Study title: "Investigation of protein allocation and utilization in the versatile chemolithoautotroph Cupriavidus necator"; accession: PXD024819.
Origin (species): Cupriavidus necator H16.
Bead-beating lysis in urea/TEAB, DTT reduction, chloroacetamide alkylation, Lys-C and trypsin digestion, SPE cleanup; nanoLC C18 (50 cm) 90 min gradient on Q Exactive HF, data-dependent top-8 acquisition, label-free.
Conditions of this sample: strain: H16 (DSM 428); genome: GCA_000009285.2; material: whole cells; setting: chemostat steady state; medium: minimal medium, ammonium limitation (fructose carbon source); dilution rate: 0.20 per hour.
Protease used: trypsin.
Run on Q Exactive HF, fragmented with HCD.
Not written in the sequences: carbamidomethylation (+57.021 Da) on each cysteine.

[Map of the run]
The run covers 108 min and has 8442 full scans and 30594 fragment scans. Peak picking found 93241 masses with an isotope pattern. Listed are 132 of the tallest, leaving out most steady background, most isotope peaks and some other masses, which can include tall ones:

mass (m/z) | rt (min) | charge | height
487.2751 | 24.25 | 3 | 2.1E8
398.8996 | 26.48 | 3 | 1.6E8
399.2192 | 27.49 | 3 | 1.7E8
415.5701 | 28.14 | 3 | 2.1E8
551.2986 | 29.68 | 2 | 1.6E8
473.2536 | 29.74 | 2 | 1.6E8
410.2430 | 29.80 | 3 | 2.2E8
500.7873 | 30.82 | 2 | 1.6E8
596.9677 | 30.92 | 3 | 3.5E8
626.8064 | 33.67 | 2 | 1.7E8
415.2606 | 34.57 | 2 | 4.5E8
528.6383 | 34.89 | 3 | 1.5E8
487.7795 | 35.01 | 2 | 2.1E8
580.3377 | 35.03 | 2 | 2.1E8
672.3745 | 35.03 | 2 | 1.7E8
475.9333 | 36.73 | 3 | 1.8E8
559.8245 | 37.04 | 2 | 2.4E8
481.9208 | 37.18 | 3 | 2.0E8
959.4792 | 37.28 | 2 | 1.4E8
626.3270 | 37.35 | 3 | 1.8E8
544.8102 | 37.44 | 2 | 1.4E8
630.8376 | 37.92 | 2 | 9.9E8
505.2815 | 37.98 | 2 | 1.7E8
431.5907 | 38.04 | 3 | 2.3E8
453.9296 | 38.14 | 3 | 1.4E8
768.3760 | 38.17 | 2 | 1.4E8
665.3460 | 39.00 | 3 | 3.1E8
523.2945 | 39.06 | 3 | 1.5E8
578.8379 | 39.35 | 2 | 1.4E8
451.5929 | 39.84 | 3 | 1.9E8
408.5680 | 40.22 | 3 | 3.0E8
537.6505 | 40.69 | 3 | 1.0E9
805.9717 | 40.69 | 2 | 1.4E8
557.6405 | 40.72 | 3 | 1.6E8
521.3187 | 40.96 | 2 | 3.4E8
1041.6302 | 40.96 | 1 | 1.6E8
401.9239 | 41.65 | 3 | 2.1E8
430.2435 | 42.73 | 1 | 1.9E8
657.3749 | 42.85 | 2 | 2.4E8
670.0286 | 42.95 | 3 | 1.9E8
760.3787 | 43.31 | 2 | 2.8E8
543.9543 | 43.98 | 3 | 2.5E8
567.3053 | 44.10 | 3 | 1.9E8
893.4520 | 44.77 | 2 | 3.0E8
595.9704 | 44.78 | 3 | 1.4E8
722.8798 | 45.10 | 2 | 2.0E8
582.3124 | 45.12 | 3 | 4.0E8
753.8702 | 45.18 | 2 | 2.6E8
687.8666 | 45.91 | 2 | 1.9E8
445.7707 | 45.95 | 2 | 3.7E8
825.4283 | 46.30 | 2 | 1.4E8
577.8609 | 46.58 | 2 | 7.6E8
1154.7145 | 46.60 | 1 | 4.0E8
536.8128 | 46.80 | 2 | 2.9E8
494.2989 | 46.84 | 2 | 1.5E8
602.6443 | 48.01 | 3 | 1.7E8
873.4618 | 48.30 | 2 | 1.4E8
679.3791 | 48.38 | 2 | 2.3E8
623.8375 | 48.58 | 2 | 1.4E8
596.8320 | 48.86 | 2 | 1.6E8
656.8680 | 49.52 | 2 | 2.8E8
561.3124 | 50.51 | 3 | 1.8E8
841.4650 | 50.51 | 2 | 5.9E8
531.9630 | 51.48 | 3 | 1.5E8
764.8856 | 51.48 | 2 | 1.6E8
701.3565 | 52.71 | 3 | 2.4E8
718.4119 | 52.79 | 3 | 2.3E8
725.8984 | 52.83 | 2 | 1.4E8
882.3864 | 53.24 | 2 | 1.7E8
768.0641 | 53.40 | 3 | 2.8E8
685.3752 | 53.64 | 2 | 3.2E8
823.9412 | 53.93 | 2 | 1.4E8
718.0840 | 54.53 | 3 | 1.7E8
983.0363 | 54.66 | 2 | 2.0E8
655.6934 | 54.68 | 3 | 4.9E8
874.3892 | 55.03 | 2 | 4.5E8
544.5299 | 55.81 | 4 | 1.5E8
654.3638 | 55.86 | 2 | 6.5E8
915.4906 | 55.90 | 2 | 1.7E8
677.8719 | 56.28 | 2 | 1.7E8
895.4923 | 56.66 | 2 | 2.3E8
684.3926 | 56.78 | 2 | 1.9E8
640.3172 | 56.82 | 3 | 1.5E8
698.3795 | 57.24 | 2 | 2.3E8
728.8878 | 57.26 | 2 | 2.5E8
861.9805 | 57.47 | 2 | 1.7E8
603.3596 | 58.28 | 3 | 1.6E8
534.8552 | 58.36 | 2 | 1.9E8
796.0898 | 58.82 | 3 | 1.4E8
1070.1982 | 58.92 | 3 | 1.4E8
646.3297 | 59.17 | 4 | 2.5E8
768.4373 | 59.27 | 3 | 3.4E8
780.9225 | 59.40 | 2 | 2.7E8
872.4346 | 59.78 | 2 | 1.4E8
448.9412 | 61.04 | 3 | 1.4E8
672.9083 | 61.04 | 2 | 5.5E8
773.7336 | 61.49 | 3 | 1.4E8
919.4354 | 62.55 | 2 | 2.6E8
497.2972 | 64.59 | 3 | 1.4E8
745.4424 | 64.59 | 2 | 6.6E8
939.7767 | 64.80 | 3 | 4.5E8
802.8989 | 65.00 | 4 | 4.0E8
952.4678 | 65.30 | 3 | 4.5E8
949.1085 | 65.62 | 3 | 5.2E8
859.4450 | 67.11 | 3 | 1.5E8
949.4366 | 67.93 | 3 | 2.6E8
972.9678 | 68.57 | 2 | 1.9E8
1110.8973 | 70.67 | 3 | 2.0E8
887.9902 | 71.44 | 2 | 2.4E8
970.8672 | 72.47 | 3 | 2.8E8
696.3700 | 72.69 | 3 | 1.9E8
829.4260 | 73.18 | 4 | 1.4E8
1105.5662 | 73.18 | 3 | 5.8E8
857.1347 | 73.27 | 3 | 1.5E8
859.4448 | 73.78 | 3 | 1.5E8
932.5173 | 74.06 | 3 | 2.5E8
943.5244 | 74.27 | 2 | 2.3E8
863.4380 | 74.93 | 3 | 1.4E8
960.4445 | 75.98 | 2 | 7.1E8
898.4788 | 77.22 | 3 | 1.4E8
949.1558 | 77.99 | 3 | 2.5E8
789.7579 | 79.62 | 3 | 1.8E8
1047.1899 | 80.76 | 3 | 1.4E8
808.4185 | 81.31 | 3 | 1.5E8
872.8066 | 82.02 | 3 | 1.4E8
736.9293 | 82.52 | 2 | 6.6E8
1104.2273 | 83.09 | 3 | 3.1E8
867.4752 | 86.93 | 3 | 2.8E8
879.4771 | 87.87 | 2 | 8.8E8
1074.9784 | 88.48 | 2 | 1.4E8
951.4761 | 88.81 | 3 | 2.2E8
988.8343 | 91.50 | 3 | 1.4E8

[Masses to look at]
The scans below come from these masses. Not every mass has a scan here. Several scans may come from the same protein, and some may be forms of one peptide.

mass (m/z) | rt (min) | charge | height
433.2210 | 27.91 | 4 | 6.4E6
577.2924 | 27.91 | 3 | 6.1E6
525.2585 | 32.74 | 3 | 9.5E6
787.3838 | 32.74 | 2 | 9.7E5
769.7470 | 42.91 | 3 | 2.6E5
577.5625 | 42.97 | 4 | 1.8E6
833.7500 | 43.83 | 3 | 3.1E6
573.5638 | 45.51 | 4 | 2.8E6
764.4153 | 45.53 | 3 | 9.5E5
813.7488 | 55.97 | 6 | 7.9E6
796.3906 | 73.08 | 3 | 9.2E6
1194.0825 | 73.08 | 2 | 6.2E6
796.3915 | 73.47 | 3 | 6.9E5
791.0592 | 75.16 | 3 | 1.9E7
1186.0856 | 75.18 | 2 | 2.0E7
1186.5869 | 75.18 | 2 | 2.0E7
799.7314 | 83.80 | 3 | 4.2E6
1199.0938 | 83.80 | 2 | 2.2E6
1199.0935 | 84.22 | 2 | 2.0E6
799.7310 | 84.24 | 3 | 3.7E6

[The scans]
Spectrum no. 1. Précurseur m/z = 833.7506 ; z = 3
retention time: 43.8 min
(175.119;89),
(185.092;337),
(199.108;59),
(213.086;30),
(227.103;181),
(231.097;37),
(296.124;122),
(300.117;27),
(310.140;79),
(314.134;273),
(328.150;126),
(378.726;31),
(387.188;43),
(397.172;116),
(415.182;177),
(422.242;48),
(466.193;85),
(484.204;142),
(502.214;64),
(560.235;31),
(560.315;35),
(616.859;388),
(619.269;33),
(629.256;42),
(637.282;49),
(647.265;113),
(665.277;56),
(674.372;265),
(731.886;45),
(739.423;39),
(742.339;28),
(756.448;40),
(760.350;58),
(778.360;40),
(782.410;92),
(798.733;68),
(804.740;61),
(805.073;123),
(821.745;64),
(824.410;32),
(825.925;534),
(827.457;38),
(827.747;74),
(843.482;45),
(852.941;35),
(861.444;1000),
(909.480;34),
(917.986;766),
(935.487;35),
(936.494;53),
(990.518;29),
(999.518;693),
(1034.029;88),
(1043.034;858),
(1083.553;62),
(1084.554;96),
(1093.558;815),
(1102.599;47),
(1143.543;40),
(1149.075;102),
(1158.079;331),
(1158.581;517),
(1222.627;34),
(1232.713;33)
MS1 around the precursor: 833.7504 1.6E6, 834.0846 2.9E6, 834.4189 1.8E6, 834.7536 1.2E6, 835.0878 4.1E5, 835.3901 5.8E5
Peak identities: 175.119 = y1 | 185.092 = b2 | 199.108 = int(PE-CO) | 213.086 = int(ET-H2O) | 227.103 = int(PE) | 231.097 = int(ET) | 296.124 = b3-H2O | 310.140 = int(PET-H2O) | 314.134 = b3 | 328.150 = int(PET) | 378.726 = y6²⁺ | 387.188 = a4 | 397.172 = b4-H2O | 415.182 = b4 | 422.242 = y7²⁺ | 484.204 = b5-H2O | 502.214 = b5 | 560.315 = y9²⁺ | 616.859 = y10²⁺ | 637.282 = a6 | 647.265 = b6-H2O | 665.277 = b6 | 674.372 = y11²⁺ | 731.886 = y12²⁺ | 739.423 = y6-NH3 | 756.448 = y6 | 760.350 = b7-H2O | 778.360 = b7 | 782.410 = y13²⁺ | 804.740 = y21³⁺ | 805.073 = y21³⁺ M+1 | 825.925 = y14²⁺ | 827.747 = parent-H2O³⁺ | 843.482 = y7 | 861.444 = y15²⁺ | 909.480 = y16-NH3²⁺ | 917.986 = y16²⁺ | 990.518 = y17-H2O²⁺ | 999.518 = y17²⁺ | 1034.029 = y18-H2O²⁺ | 1043.034 = y18²⁺ | 1084.554 = y19-H2O²⁺ | 1093.558 = y19²⁺ | 1102.599 = y9-NH3 | 1149.075 = y20-H2O²⁺ | 1158.079 = y20²⁺ | 1158.581 = y20²⁺ M+1 | 1232.713 = y10
Rank 1: SPETSYLASTDDIYISPSQIRR - 0.99

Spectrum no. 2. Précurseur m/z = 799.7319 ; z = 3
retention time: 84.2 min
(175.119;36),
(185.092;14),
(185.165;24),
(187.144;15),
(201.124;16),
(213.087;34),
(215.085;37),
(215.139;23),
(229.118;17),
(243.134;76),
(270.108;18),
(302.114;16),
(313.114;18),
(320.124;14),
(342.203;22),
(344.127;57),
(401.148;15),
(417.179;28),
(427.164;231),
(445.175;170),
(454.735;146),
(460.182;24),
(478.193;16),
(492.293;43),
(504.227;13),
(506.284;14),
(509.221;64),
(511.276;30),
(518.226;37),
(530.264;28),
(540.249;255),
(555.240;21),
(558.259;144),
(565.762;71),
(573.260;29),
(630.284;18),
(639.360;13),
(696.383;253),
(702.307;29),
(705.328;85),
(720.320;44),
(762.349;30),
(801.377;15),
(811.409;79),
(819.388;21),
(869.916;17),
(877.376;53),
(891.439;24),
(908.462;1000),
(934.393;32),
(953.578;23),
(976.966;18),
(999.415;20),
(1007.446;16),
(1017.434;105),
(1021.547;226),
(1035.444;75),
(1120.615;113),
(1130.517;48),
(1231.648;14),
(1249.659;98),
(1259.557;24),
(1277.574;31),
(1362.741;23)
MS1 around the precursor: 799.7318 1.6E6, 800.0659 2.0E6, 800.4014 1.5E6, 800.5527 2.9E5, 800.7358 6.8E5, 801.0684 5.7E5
Peak identities: 175.119 = y1 | 185.092 = int(PD-CO) | 187.144 = int(TI-CO) | 201.124 = int(EV-CO) | 213.087 = int(PD) | 215.085 = b2 | 215.139 = int(TI) | 229.118 = int(EV) | 243.134 = int(LE) | 270.108 = int(PDG) | 320.124 = int(FGD) | 342.203 = int(LEV) | 344.127 = b3 | 417.179 = a4 | 427.164 = b4-H2O | 445.175 = b4 | 454.735 = y8²⁺ | 492.293 = y4 | 511.276 = y9²⁺ | 530.264 = a5 | 540.249 = b5-H2O | 558.259 = b5 | 639.360 = y5 | 696.383 = y6 | 705.328 = b6 | 762.349 = b7 | 811.409 = y7 | 877.376 = b8 | 891.439 = y8-NH3 | 908.462 = y8 | 934.393 = b9 | 1007.446 = a10 | 1017.434 = b10-H2O | 1021.547 = y9 | 1035.444 = b10 | 1120.615 = y10 | 1130.517 = b11-H2O | 1231.648 = y11-H2O | 1249.659 = y11 | 1259.557 = b12-H2O | 1277.574 = b12 | 1362.741 = y12
Rank 1: [+26.0157]-MGETIFGDGTLEVLPDGFGFLR - 0.90

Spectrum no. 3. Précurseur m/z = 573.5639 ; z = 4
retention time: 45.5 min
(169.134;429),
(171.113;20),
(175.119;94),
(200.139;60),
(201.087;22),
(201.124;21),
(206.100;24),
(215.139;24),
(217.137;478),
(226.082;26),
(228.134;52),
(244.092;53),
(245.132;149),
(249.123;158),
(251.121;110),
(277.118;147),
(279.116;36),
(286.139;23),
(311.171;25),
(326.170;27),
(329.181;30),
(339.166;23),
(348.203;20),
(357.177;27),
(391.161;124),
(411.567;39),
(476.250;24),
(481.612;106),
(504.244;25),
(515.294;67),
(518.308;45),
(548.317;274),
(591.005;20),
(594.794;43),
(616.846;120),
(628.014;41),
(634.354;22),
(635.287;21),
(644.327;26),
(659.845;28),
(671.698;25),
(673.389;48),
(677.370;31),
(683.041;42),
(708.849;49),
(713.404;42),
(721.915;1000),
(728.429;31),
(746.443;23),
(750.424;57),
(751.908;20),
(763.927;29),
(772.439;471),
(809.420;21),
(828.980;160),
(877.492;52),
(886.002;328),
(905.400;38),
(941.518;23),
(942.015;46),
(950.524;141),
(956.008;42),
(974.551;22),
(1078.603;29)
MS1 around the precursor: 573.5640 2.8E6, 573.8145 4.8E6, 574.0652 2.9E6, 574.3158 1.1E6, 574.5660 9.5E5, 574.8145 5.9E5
Peak identities: 175.119 = y1 | 200.139 = int(NL-CO) | 215.139 = int(LT) | 217.137 = a2 | 226.082 = int(EN-H2O) | 228.134 = int(NL) | 244.092 = int(EN) | 245.132 = b2 | 249.123 = int(FE-CO) | 251.121 = int(MF-CO) | 277.118 = int(FE) | 279.116 = int(MF) | 311.171 = int(NLT-H2O) | 329.181 = int(NLT) | 339.166 = int(ENL-H2O) | 348.203 = int(PLH) | 357.177 = int(ENL) | 391.161 = int(FEN) | 411.567 = y10³⁺ | 481.612 = y12³⁺ | 504.244 = int(FENL) | 515.294 = y13³⁺ | 548.317 = y9²⁺ | 591.005 = y15³⁺ | 616.846 = y10²⁺ | 635.287 = b5 | 673.389 = y11²⁺ | 683.041 = y17³⁺ | 713.404 = y12-NH3²⁺ | 721.915 = y12²⁺ | 728.429 = y6 | 763.927 = y13-NH3²⁺ | 772.439 = y13²⁺ | 828.980 = y14²⁺ | 877.492 = y15-NH3²⁺ | 886.002 = y15²⁺ | 941.518 = y16-H2O²⁺ | 942.015 = y16-NH3²⁺ | 950.524 = y16²⁺ | 1078.603 = y9-NH3
Rank 1: IMFENLTPLHPNRPLTLER - 0.99

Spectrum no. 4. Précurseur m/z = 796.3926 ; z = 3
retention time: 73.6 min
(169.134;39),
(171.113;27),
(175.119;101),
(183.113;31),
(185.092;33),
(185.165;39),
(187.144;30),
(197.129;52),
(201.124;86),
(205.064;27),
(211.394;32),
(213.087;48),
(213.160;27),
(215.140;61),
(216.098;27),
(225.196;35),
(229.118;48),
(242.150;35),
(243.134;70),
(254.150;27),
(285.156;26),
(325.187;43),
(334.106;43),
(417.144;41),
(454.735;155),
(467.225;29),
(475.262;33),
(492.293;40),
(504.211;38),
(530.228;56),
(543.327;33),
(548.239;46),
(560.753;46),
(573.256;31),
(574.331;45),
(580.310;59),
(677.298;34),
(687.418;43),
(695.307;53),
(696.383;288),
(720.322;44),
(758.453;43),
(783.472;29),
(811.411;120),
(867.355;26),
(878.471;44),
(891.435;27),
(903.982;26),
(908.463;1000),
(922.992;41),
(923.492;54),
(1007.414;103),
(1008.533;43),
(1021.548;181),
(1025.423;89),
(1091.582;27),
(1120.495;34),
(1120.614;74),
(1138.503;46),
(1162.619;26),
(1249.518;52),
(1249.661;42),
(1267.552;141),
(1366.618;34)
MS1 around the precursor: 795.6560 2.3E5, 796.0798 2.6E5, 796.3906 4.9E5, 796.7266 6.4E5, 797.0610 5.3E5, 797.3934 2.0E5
Against scan 2, this peptide measures about 10.02 Da lighter. The peaks in common include scan 2's y4, y6, y7, y8, y8²⁺, y9, y10 and y11. Moved by the same mass: that scan's b2 to 205.064, b3 to 334.106, b5 to 548.239, b6 to 695.307, b8 to 867.355.
Peak identities: 175.119 = y1 | 185.092 = int(PD-CO) | 185.165 = int(VL-CO) | 187.144 = int(TI-CO) | 197.129 = int(TI-H2O) | 201.124 = int(EV-CO) | 205.064 = b2 | 213.087 = int(PD) | 213.160 = int(VL) | 215.140 = int(TI) | 229.118 = int(EV) | 243.134 = int(LE) | 334.106 = b3 | 417.144 = b4-H2O | 454.735 = y8²⁺ | 475.262 = y4-NH3 | 492.293 = y4 | 530.228 = b5-H2O | 548.239 = b5 | 677.298 = b6-H2O | 695.307 = b6 | 696.383 = y6 | 811.411 = y7 | 867.355 = b8 | 891.435 = y8-NH3 | 908.463 = y8 | 1007.414 = b10-H2O | 1021.548 = y9 | 1025.423 = b10 | 1120.495 = b11-H2O | 1120.614 = y10 | 1138.503 = b11 | 1249.661 = y11 | 1267.552 = b12 | 1366.618 = b13
Rank 1: M[+15.9949]GETIFGDGTLEVLPDGFGFLR - 0.99

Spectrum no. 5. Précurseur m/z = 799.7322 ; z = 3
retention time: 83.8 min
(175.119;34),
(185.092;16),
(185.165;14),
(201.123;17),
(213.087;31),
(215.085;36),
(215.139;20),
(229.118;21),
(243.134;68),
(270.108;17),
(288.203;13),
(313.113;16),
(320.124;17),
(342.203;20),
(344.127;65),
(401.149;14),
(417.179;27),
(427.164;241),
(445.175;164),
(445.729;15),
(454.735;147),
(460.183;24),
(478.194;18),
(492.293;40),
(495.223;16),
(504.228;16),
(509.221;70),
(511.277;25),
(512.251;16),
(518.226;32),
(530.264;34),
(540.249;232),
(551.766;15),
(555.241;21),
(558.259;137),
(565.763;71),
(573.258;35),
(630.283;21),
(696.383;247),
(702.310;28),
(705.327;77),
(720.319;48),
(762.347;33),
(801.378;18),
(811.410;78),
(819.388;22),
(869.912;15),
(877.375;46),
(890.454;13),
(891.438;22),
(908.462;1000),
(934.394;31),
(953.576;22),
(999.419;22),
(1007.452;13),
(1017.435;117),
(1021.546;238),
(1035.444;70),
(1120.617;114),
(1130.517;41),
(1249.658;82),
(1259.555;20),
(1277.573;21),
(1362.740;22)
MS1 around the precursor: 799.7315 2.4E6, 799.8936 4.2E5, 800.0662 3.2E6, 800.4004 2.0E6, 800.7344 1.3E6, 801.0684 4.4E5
Same precursor as scan 2 and at about the same time. Recurring here: that scan's y7, y8, y8²⁺, y9, y9²⁺, y10, y11 and y12.
Peak identities: 175.119 = y1 | 185.092 = int(PD-CO) | 201.123 = int(EV-CO) | 213.087 = int(PD) | 215.085 = b2 | 215.139 = int(TI) | 229.118 = int(EV) | 243.134 = int(LE) | 270.108 = int(PDG) | 288.203 = y2 | 320.124 = int(FGD) | 342.203 = int(LEV) | 344.127 = b3 | 417.179 = a4 | 427.164 = b4-H2O | 445.175 = b4 | 445.729 = y8-H2O²⁺ | 454.735 = y8²⁺ | 492.293 = y4 | 511.277 = y9²⁺ | 530.264 = a5 | 540.249 = b5-H2O | 558.259 = b5 | 696.383 = y6 | 705.327 = b6 | 762.347 = b7 | 811.410 = y7 | 877.375 = b8 | 890.454 = y8-H2O | 891.438 = y8-NH3 | 908.462 = y8 | 934.394 = b9 | 1007.452 = a10 | 1017.435 = b10-H2O | 1021.546 = y9 | 1035.444 = b10 | 1120.617 = y10 | 1130.517 = b11-H2O | 1249.658 = y11 | 1259.555 = b12-H2O | 1277.573 = b12 | 1362.740 = y12
Rank 1: [+26.0157]-MGETIFGDGTLEVLPDGFGFLR - 0.90

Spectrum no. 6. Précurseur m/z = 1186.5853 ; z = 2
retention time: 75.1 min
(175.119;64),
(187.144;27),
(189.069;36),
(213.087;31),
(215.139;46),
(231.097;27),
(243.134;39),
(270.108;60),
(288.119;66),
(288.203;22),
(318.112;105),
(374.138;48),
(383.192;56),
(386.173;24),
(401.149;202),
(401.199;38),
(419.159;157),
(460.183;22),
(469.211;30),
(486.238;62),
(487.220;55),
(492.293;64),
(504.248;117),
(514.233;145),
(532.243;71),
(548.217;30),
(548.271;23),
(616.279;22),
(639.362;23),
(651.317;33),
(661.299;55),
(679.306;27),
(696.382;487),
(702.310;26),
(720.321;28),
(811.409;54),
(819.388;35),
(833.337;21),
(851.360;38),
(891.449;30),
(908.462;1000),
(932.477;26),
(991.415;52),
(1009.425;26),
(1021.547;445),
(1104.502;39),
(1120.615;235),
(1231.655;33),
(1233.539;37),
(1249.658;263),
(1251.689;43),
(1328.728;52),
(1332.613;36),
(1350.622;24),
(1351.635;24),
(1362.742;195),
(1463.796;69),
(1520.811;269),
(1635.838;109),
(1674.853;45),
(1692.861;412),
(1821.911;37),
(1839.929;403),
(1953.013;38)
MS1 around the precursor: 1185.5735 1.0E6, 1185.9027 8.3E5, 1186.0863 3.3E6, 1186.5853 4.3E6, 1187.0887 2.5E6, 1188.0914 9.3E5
Peak identities: 175.119 = y1 | 187.144 = int(TI-CO) | 189.069 = b2 | 213.087 = int(PD) | 215.139 = int(TI) | 231.097 = int(ET) | 243.134 = int(LE) | 270.108 = int(PDG) | 288.119 = int(GET) | 288.203 = y2 | 318.112 = b3 | 383.192 = int(LPDG) | 401.149 = b4-H2O | 419.159 = b4 | 492.293 = y4 | 504.248 = a5 | 514.233 = b5-H2O | 532.243 = b5 | 639.362 = y5 | 651.317 = a6 | 661.299 = b6-H2O | 679.306 = b6 | 696.382 = y6 | 811.409 = y7 | 851.360 = b8 | 908.462 = y8 | 991.415 = b10-H2O | 1009.425 = b10 | 1021.547 = y9 | 1104.502 = b11-H2O | 1120.615 = y10 | 1231.655 = y11-H2O | 1233.539 = b12-H2O | 1249.658 = y11 | 1332.613 = b13-H2O | 1350.622 = b13 | 1351.635 = b13 M+1 | 1362.742 = y12 | 1463.796 = y13 | 1520.811 = y14 | 1635.838 = y15 | 1674.853 = y16-H2O | 1692.861 = y16 | 1821.911 = y17-H2O | 1839.929 = y17 | 1953.013 = y18
Rank 1: MGETIFGDGTLEVLPDGFGFLR picked at isotope +1 - 0.99

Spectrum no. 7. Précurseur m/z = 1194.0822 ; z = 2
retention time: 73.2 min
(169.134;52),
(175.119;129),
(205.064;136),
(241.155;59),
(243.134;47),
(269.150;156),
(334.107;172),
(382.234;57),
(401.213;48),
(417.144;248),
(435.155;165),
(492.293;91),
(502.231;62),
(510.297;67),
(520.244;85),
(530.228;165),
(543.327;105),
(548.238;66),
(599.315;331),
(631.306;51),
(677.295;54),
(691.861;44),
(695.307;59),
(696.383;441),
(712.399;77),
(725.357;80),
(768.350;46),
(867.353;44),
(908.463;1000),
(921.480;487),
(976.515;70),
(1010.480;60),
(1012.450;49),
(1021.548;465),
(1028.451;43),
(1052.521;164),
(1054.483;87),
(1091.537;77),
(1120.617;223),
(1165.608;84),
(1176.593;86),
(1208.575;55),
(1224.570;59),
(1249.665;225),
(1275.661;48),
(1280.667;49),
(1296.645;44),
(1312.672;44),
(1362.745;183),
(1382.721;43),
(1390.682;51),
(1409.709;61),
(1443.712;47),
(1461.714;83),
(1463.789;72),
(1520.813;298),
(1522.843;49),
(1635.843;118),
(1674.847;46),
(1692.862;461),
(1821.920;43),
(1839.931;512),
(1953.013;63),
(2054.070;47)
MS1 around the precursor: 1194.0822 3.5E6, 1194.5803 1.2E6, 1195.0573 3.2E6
The same neutral mass as scan 4, at another charge and at about the same time. Shared peaks include that scan's b8, y1, y4, y6, y8, y9, y10 and y11.
Peak identities: 175.119 = y1 | 205.064 = b2 | 243.134 = int(LE) | 334.107 = b3 | 417.144 = b4-H2O | 435.155 = b4 | 492.293 = y4 | 520.244 = a5 | 530.228 = b5-H2O | 548.238 = b5 | 631.306 = b6-CH4SO | 677.295 = b6-H2O | 695.307 = b6 | 696.383 = y6 | 867.353 = b8 | 908.463 = y8 | 1021.548 = y9 | 1120.617 = y10 | 1249.665 = y11 | 1362.745 = y12 | 1463.789 = y13 | 1520.813 = y14 | 1635.843 = y15 | 1674.847 = y16-H2O | 1692.862 = y16 | 1821.920 = y17-H2O | 1839.931 = y17 | 1953.013 = y18 | 2054.070 = y19
Rank 1: M[+15.9949]GETIFGDGTLEVLPDGFGFLR - 0.99

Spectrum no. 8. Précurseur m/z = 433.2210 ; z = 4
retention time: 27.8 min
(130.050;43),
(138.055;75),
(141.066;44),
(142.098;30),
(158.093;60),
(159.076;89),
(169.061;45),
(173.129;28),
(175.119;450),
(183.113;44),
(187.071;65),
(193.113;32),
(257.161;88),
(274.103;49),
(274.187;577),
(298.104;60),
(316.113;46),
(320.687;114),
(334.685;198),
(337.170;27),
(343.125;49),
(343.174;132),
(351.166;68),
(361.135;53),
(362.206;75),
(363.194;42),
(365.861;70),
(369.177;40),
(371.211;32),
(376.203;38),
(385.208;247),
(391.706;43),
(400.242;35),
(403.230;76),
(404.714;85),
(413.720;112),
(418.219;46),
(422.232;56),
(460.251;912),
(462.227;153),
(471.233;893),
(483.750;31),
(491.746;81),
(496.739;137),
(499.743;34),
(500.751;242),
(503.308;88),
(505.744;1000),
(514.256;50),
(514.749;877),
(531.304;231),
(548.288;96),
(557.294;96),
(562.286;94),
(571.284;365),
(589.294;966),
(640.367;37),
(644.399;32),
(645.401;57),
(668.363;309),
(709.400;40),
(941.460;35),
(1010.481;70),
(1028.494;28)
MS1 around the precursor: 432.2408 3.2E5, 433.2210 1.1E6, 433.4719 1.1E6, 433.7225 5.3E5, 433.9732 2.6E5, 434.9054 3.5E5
Peak identities: 141.066 = int(TG-H2O) | 158.093 = y1-NH3 | 159.076 = int(TG) | 169.061 = int(EG-H2O) | 175.119 = y1 | 187.071 = int(EG) | 193.113 = y3-H2O²⁺ | 257.161 = y2-NH3 | 274.103 = int(TGD) | 274.187 = y2 | 298.104 = int(EGE-H2O) | 316.113 = int(EGE) | 334.685 = b5²⁺ | 361.135 = int(TGDS) | 376.203 = b6-H2O²⁺ | 385.208 = b6²⁺ | 403.230 = y3 | 404.714 = b7-H2O²⁺ | 413.720 = b7²⁺ | 418.219 = b3 | 460.251 = y4 | 462.227 = b8-H2O²⁺ | 471.233 = b8²⁺ | 503.308 = a4 | 505.744 = b9-H2O²⁺ | 514.749 = b9²⁺ | 531.304 = b4 | 562.286 = b10-H2O²⁺ | 589.294 = y5 | 640.367 = a5 | 668.363 = b5 | 941.460 = b8 | 1010.481 = b9-H2O | 1028.494 = b9
Rank 1: RFNLHTGDSIEGEVR - 0.99

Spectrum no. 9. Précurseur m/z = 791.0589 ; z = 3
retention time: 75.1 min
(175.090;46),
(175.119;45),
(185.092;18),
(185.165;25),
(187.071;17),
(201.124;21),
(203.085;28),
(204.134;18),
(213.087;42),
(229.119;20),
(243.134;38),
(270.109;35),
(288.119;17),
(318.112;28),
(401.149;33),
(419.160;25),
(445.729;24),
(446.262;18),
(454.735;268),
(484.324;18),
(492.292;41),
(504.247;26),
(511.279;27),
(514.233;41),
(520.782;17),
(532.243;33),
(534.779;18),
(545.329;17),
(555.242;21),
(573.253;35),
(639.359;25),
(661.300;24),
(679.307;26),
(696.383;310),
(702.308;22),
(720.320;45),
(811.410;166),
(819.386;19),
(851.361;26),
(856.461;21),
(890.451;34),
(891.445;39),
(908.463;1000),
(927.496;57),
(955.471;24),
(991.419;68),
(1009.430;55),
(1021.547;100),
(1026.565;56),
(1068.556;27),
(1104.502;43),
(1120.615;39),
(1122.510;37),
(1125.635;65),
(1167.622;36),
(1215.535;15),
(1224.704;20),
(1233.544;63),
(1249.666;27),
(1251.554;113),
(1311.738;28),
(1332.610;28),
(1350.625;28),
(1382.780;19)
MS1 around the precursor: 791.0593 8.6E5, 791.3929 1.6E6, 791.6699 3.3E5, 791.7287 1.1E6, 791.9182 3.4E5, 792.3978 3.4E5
Against scan 7, the neutral mass is about 15.99 Da lighter. Shared peaks include that scan's y1, y4, y6, y8, y9, y10 and y11. Shifted by that mass: that scan's b3 to 318.112, b4 to 419.160, b5 to 532.243, b6 to 679.307, b8 to 851.361.
Peak identities: 175.119 = y1 | 185.092 = int(PD-CO) | 187.071 = int(GE) | 201.124 = int(EV-CO) | 213.087 = int(PD) | 229.119 = int(EV) | 243.134 = int(LE) | 270.109 = int(PDG) | 288.119 = int(GET) | 318.112 = b3 | 401.149 = b4-H2O | 419.160 = b4 | 445.729 = y8-H2O²⁺ | 454.735 = y8²⁺ | 492.292 = y4 | 504.247 = a5 | 511.279 = y9²⁺ | 514.233 = b5-H2O | 532.243 = b5 | 639.359 = y5 | 661.300 = b6-H2O | 679.307 = b6 | 696.383 = y6 | 811.410 = y7 | 851.361 = b8 | 890.451 = y8-H2O | 908.463 = y8 | 991.419 = b10-H2O | 1009.430 = b10 | 1021.547 = y9 | 1104.502 = b11-H2O | 1120.615 = y10 | 1122.510 = b11 | 1233.544 = b12-H2O | 1249.666 = y11 | 1251.554 = b12 | 1332.610 = b13-H2O | 1350.625 = b13
Rank 1: MGETIFGDGTLEVLPDGFGFLR - 0.99

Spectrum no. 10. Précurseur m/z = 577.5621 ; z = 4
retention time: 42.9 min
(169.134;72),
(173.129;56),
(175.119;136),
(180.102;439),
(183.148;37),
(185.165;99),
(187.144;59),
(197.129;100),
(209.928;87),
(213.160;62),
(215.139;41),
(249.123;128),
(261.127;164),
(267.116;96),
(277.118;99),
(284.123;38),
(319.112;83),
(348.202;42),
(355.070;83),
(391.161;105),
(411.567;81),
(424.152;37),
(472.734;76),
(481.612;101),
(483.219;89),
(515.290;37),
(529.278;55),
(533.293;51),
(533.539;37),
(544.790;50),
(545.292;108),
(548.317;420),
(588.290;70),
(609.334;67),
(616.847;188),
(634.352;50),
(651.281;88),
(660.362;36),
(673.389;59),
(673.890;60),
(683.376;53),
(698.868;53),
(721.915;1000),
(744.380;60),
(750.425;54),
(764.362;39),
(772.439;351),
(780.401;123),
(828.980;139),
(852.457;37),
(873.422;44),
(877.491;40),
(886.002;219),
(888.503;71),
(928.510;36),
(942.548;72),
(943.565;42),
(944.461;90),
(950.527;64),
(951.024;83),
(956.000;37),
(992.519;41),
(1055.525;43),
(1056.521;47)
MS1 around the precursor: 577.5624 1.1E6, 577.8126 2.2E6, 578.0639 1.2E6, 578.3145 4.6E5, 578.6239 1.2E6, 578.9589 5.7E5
Relative to scan 3, this peptide measures about 15.99 Da heavier. Recurring here: scan 3's y11²⁺, y12²⁺, y12³⁺, y13²⁺, y13³⁺, y14²⁺, y15²⁺ and y16²⁺. Moved by the same mass: scan 3's b2 to 261.127, b5 to 651.281.
Peak identities: 175.119 = y1 | 187.144 = int(LT-CO) | 197.129 = b2-CH4SO | 215.139 = int(LT) | 249.123 = int(FE-CO) | 261.127 = b2 | 277.118 = int(FE) | 348.202 = int(PLH) | 391.161 = int(FEN) | 411.567 = y10³⁺ | 424.152 = int(M[+15.9949]FE) | 481.612 = y12³⁺ | 515.290 = y13³⁺ | 548.317 = y9²⁺ | 616.847 = y10²⁺ | 651.281 = b5 | 673.389 = y11²⁺ | 673.890 = y11²⁺ M+1 | 721.915 = y12²⁺ | 764.362 = b6 | 772.439 = y13²⁺ | 828.980 = y14²⁺ | 877.491 = y15-NH3²⁺ | 886.002 = y15²⁺ | 944.461 = b8-H2O | 950.527 = y16²⁺ | 951.024 = y16²⁺ M+1
Rank 1: IM[+15.9949]FENLTPLHPNRPLTLER - 0.99

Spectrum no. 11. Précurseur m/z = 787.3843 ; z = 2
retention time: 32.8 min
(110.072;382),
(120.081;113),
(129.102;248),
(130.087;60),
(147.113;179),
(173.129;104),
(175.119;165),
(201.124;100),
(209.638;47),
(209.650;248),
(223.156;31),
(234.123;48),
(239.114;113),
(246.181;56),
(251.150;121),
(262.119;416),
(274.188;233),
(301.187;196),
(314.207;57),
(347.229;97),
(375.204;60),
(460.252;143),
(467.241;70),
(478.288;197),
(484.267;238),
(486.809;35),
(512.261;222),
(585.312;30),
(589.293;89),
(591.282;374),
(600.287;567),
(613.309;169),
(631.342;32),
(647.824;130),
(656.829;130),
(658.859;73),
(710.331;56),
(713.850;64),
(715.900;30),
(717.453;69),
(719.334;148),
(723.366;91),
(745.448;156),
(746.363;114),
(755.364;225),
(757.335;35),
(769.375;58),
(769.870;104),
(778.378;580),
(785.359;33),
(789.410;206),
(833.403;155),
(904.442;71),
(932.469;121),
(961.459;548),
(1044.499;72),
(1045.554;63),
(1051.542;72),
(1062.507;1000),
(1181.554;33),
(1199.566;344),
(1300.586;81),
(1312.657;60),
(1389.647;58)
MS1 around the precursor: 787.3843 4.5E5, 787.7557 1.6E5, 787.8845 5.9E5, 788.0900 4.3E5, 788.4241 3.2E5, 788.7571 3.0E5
Compared with scan 8, this peptide measures about 156.10 Da lighter. Shared peaks include scan 8's y1, y2, y4 and y5. Moved by the same mass: that scan's b3 to 262.119 (b2 here), b4 to 375.204 (b3 here), b5 to 512.261 (b4 here), b8 to 785.359 (b7 here).
Peak identities: 110.072 = imm. H | 120.081 = imm. F | 173.129 = int(SI-CO) | 175.119 = y1 | 201.124 = int(SI) | 223.156 = int(LH-CO) | 234.123 = a2 | 239.114 = int(HT) | 251.150 = int(LH) | 262.119 = b2 | 274.188 = y2 | 375.204 = b3 | 460.252 = y4 | 484.267 = a4 | 512.261 = b4 | 585.312 = a5 | 589.293 = y5 | 591.282 = y11-H2O²⁺ | 600.287 = y11²⁺ | 613.309 = b5 | 647.824 = y12-H2O²⁺ | 656.829 = y12²⁺ | 713.850 = y13²⁺ | 778.378 = parent-H2O²⁺ | 785.359 = b7 | 789.410 = y7 | 904.442 = y8 | 961.459 = y9 | 1044.499 = y10-H2O | 1062.507 = y10 | 1181.554 = y11-H2O | 1199.566 = y11 | 1300.586 = b12 | 1312.657 = y12
Rank 1: FNLHTGDSIEGEVR - 0.99

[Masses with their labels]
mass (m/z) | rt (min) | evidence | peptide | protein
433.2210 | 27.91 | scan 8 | RFNLHTGDSIEGEVR | rho
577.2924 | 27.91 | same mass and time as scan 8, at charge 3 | RFNLHTGDSIEGEVR | rho
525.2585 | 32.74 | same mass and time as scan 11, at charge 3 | FNLHTGDSIEGEVR | rho
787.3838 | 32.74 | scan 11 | FNLHTGDSIEGEVR | rho
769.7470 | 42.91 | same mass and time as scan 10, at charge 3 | IM[+15.9949]FENLTPLHPNRPLTLER | rho
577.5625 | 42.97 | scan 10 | IM[+15.9949]FENLTPLHPNRPLTLER | rho
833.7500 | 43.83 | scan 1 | SPETSYLASTDDIYISPSQIRR | rho
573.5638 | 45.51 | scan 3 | IMFENLTPLHPNRPLTLER | rho
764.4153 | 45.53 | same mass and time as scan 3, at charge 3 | IMFENLTPLHPNRPLTLER | rho
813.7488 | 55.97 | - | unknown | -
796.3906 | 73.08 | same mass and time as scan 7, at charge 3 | M[+15.9949]GETIFGDGTLEVLPDGFGFLR | rho
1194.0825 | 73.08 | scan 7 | M[+15.9949]GETIFGDGTLEVLPDGFGFLR | rho
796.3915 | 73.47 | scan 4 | M[+15.9949]GETIFGDGTLEVLPDGFGFLR | rho
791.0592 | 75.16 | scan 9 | MGETIFGDGTLEVLPDGFGFLR | rho
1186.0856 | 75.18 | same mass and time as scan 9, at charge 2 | MGETIFGDGTLEVLPDGFGFLR | rho
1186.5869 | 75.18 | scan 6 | MGETIFGDGTLEVLPDGFGFLR picked at isotope +1 | rho
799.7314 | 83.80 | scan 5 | [+26.0157]-MGETIFGDGTLEVLPDGFGFLR | rho
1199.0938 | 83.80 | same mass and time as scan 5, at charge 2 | [+26.0157]-MGETIFGDGTLEVLPDGFGFLR | rho
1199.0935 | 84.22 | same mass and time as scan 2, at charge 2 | [+26.0157]-MGETIFGDGTLEVLPDGFGFLR | rho
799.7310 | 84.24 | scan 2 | [+26.0157]-MGETIFGDGTLEVLPDGFGFLR | rho

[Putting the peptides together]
- Scans 1, 2, 3, 4, 5, 6, 7, 8, 9, 10 and 11: 5 peptides of Transcription termination factor Rho (rho, A0AAE5ZEC5). These scans cover residues 45-102 and 131-149 of its 420 residues.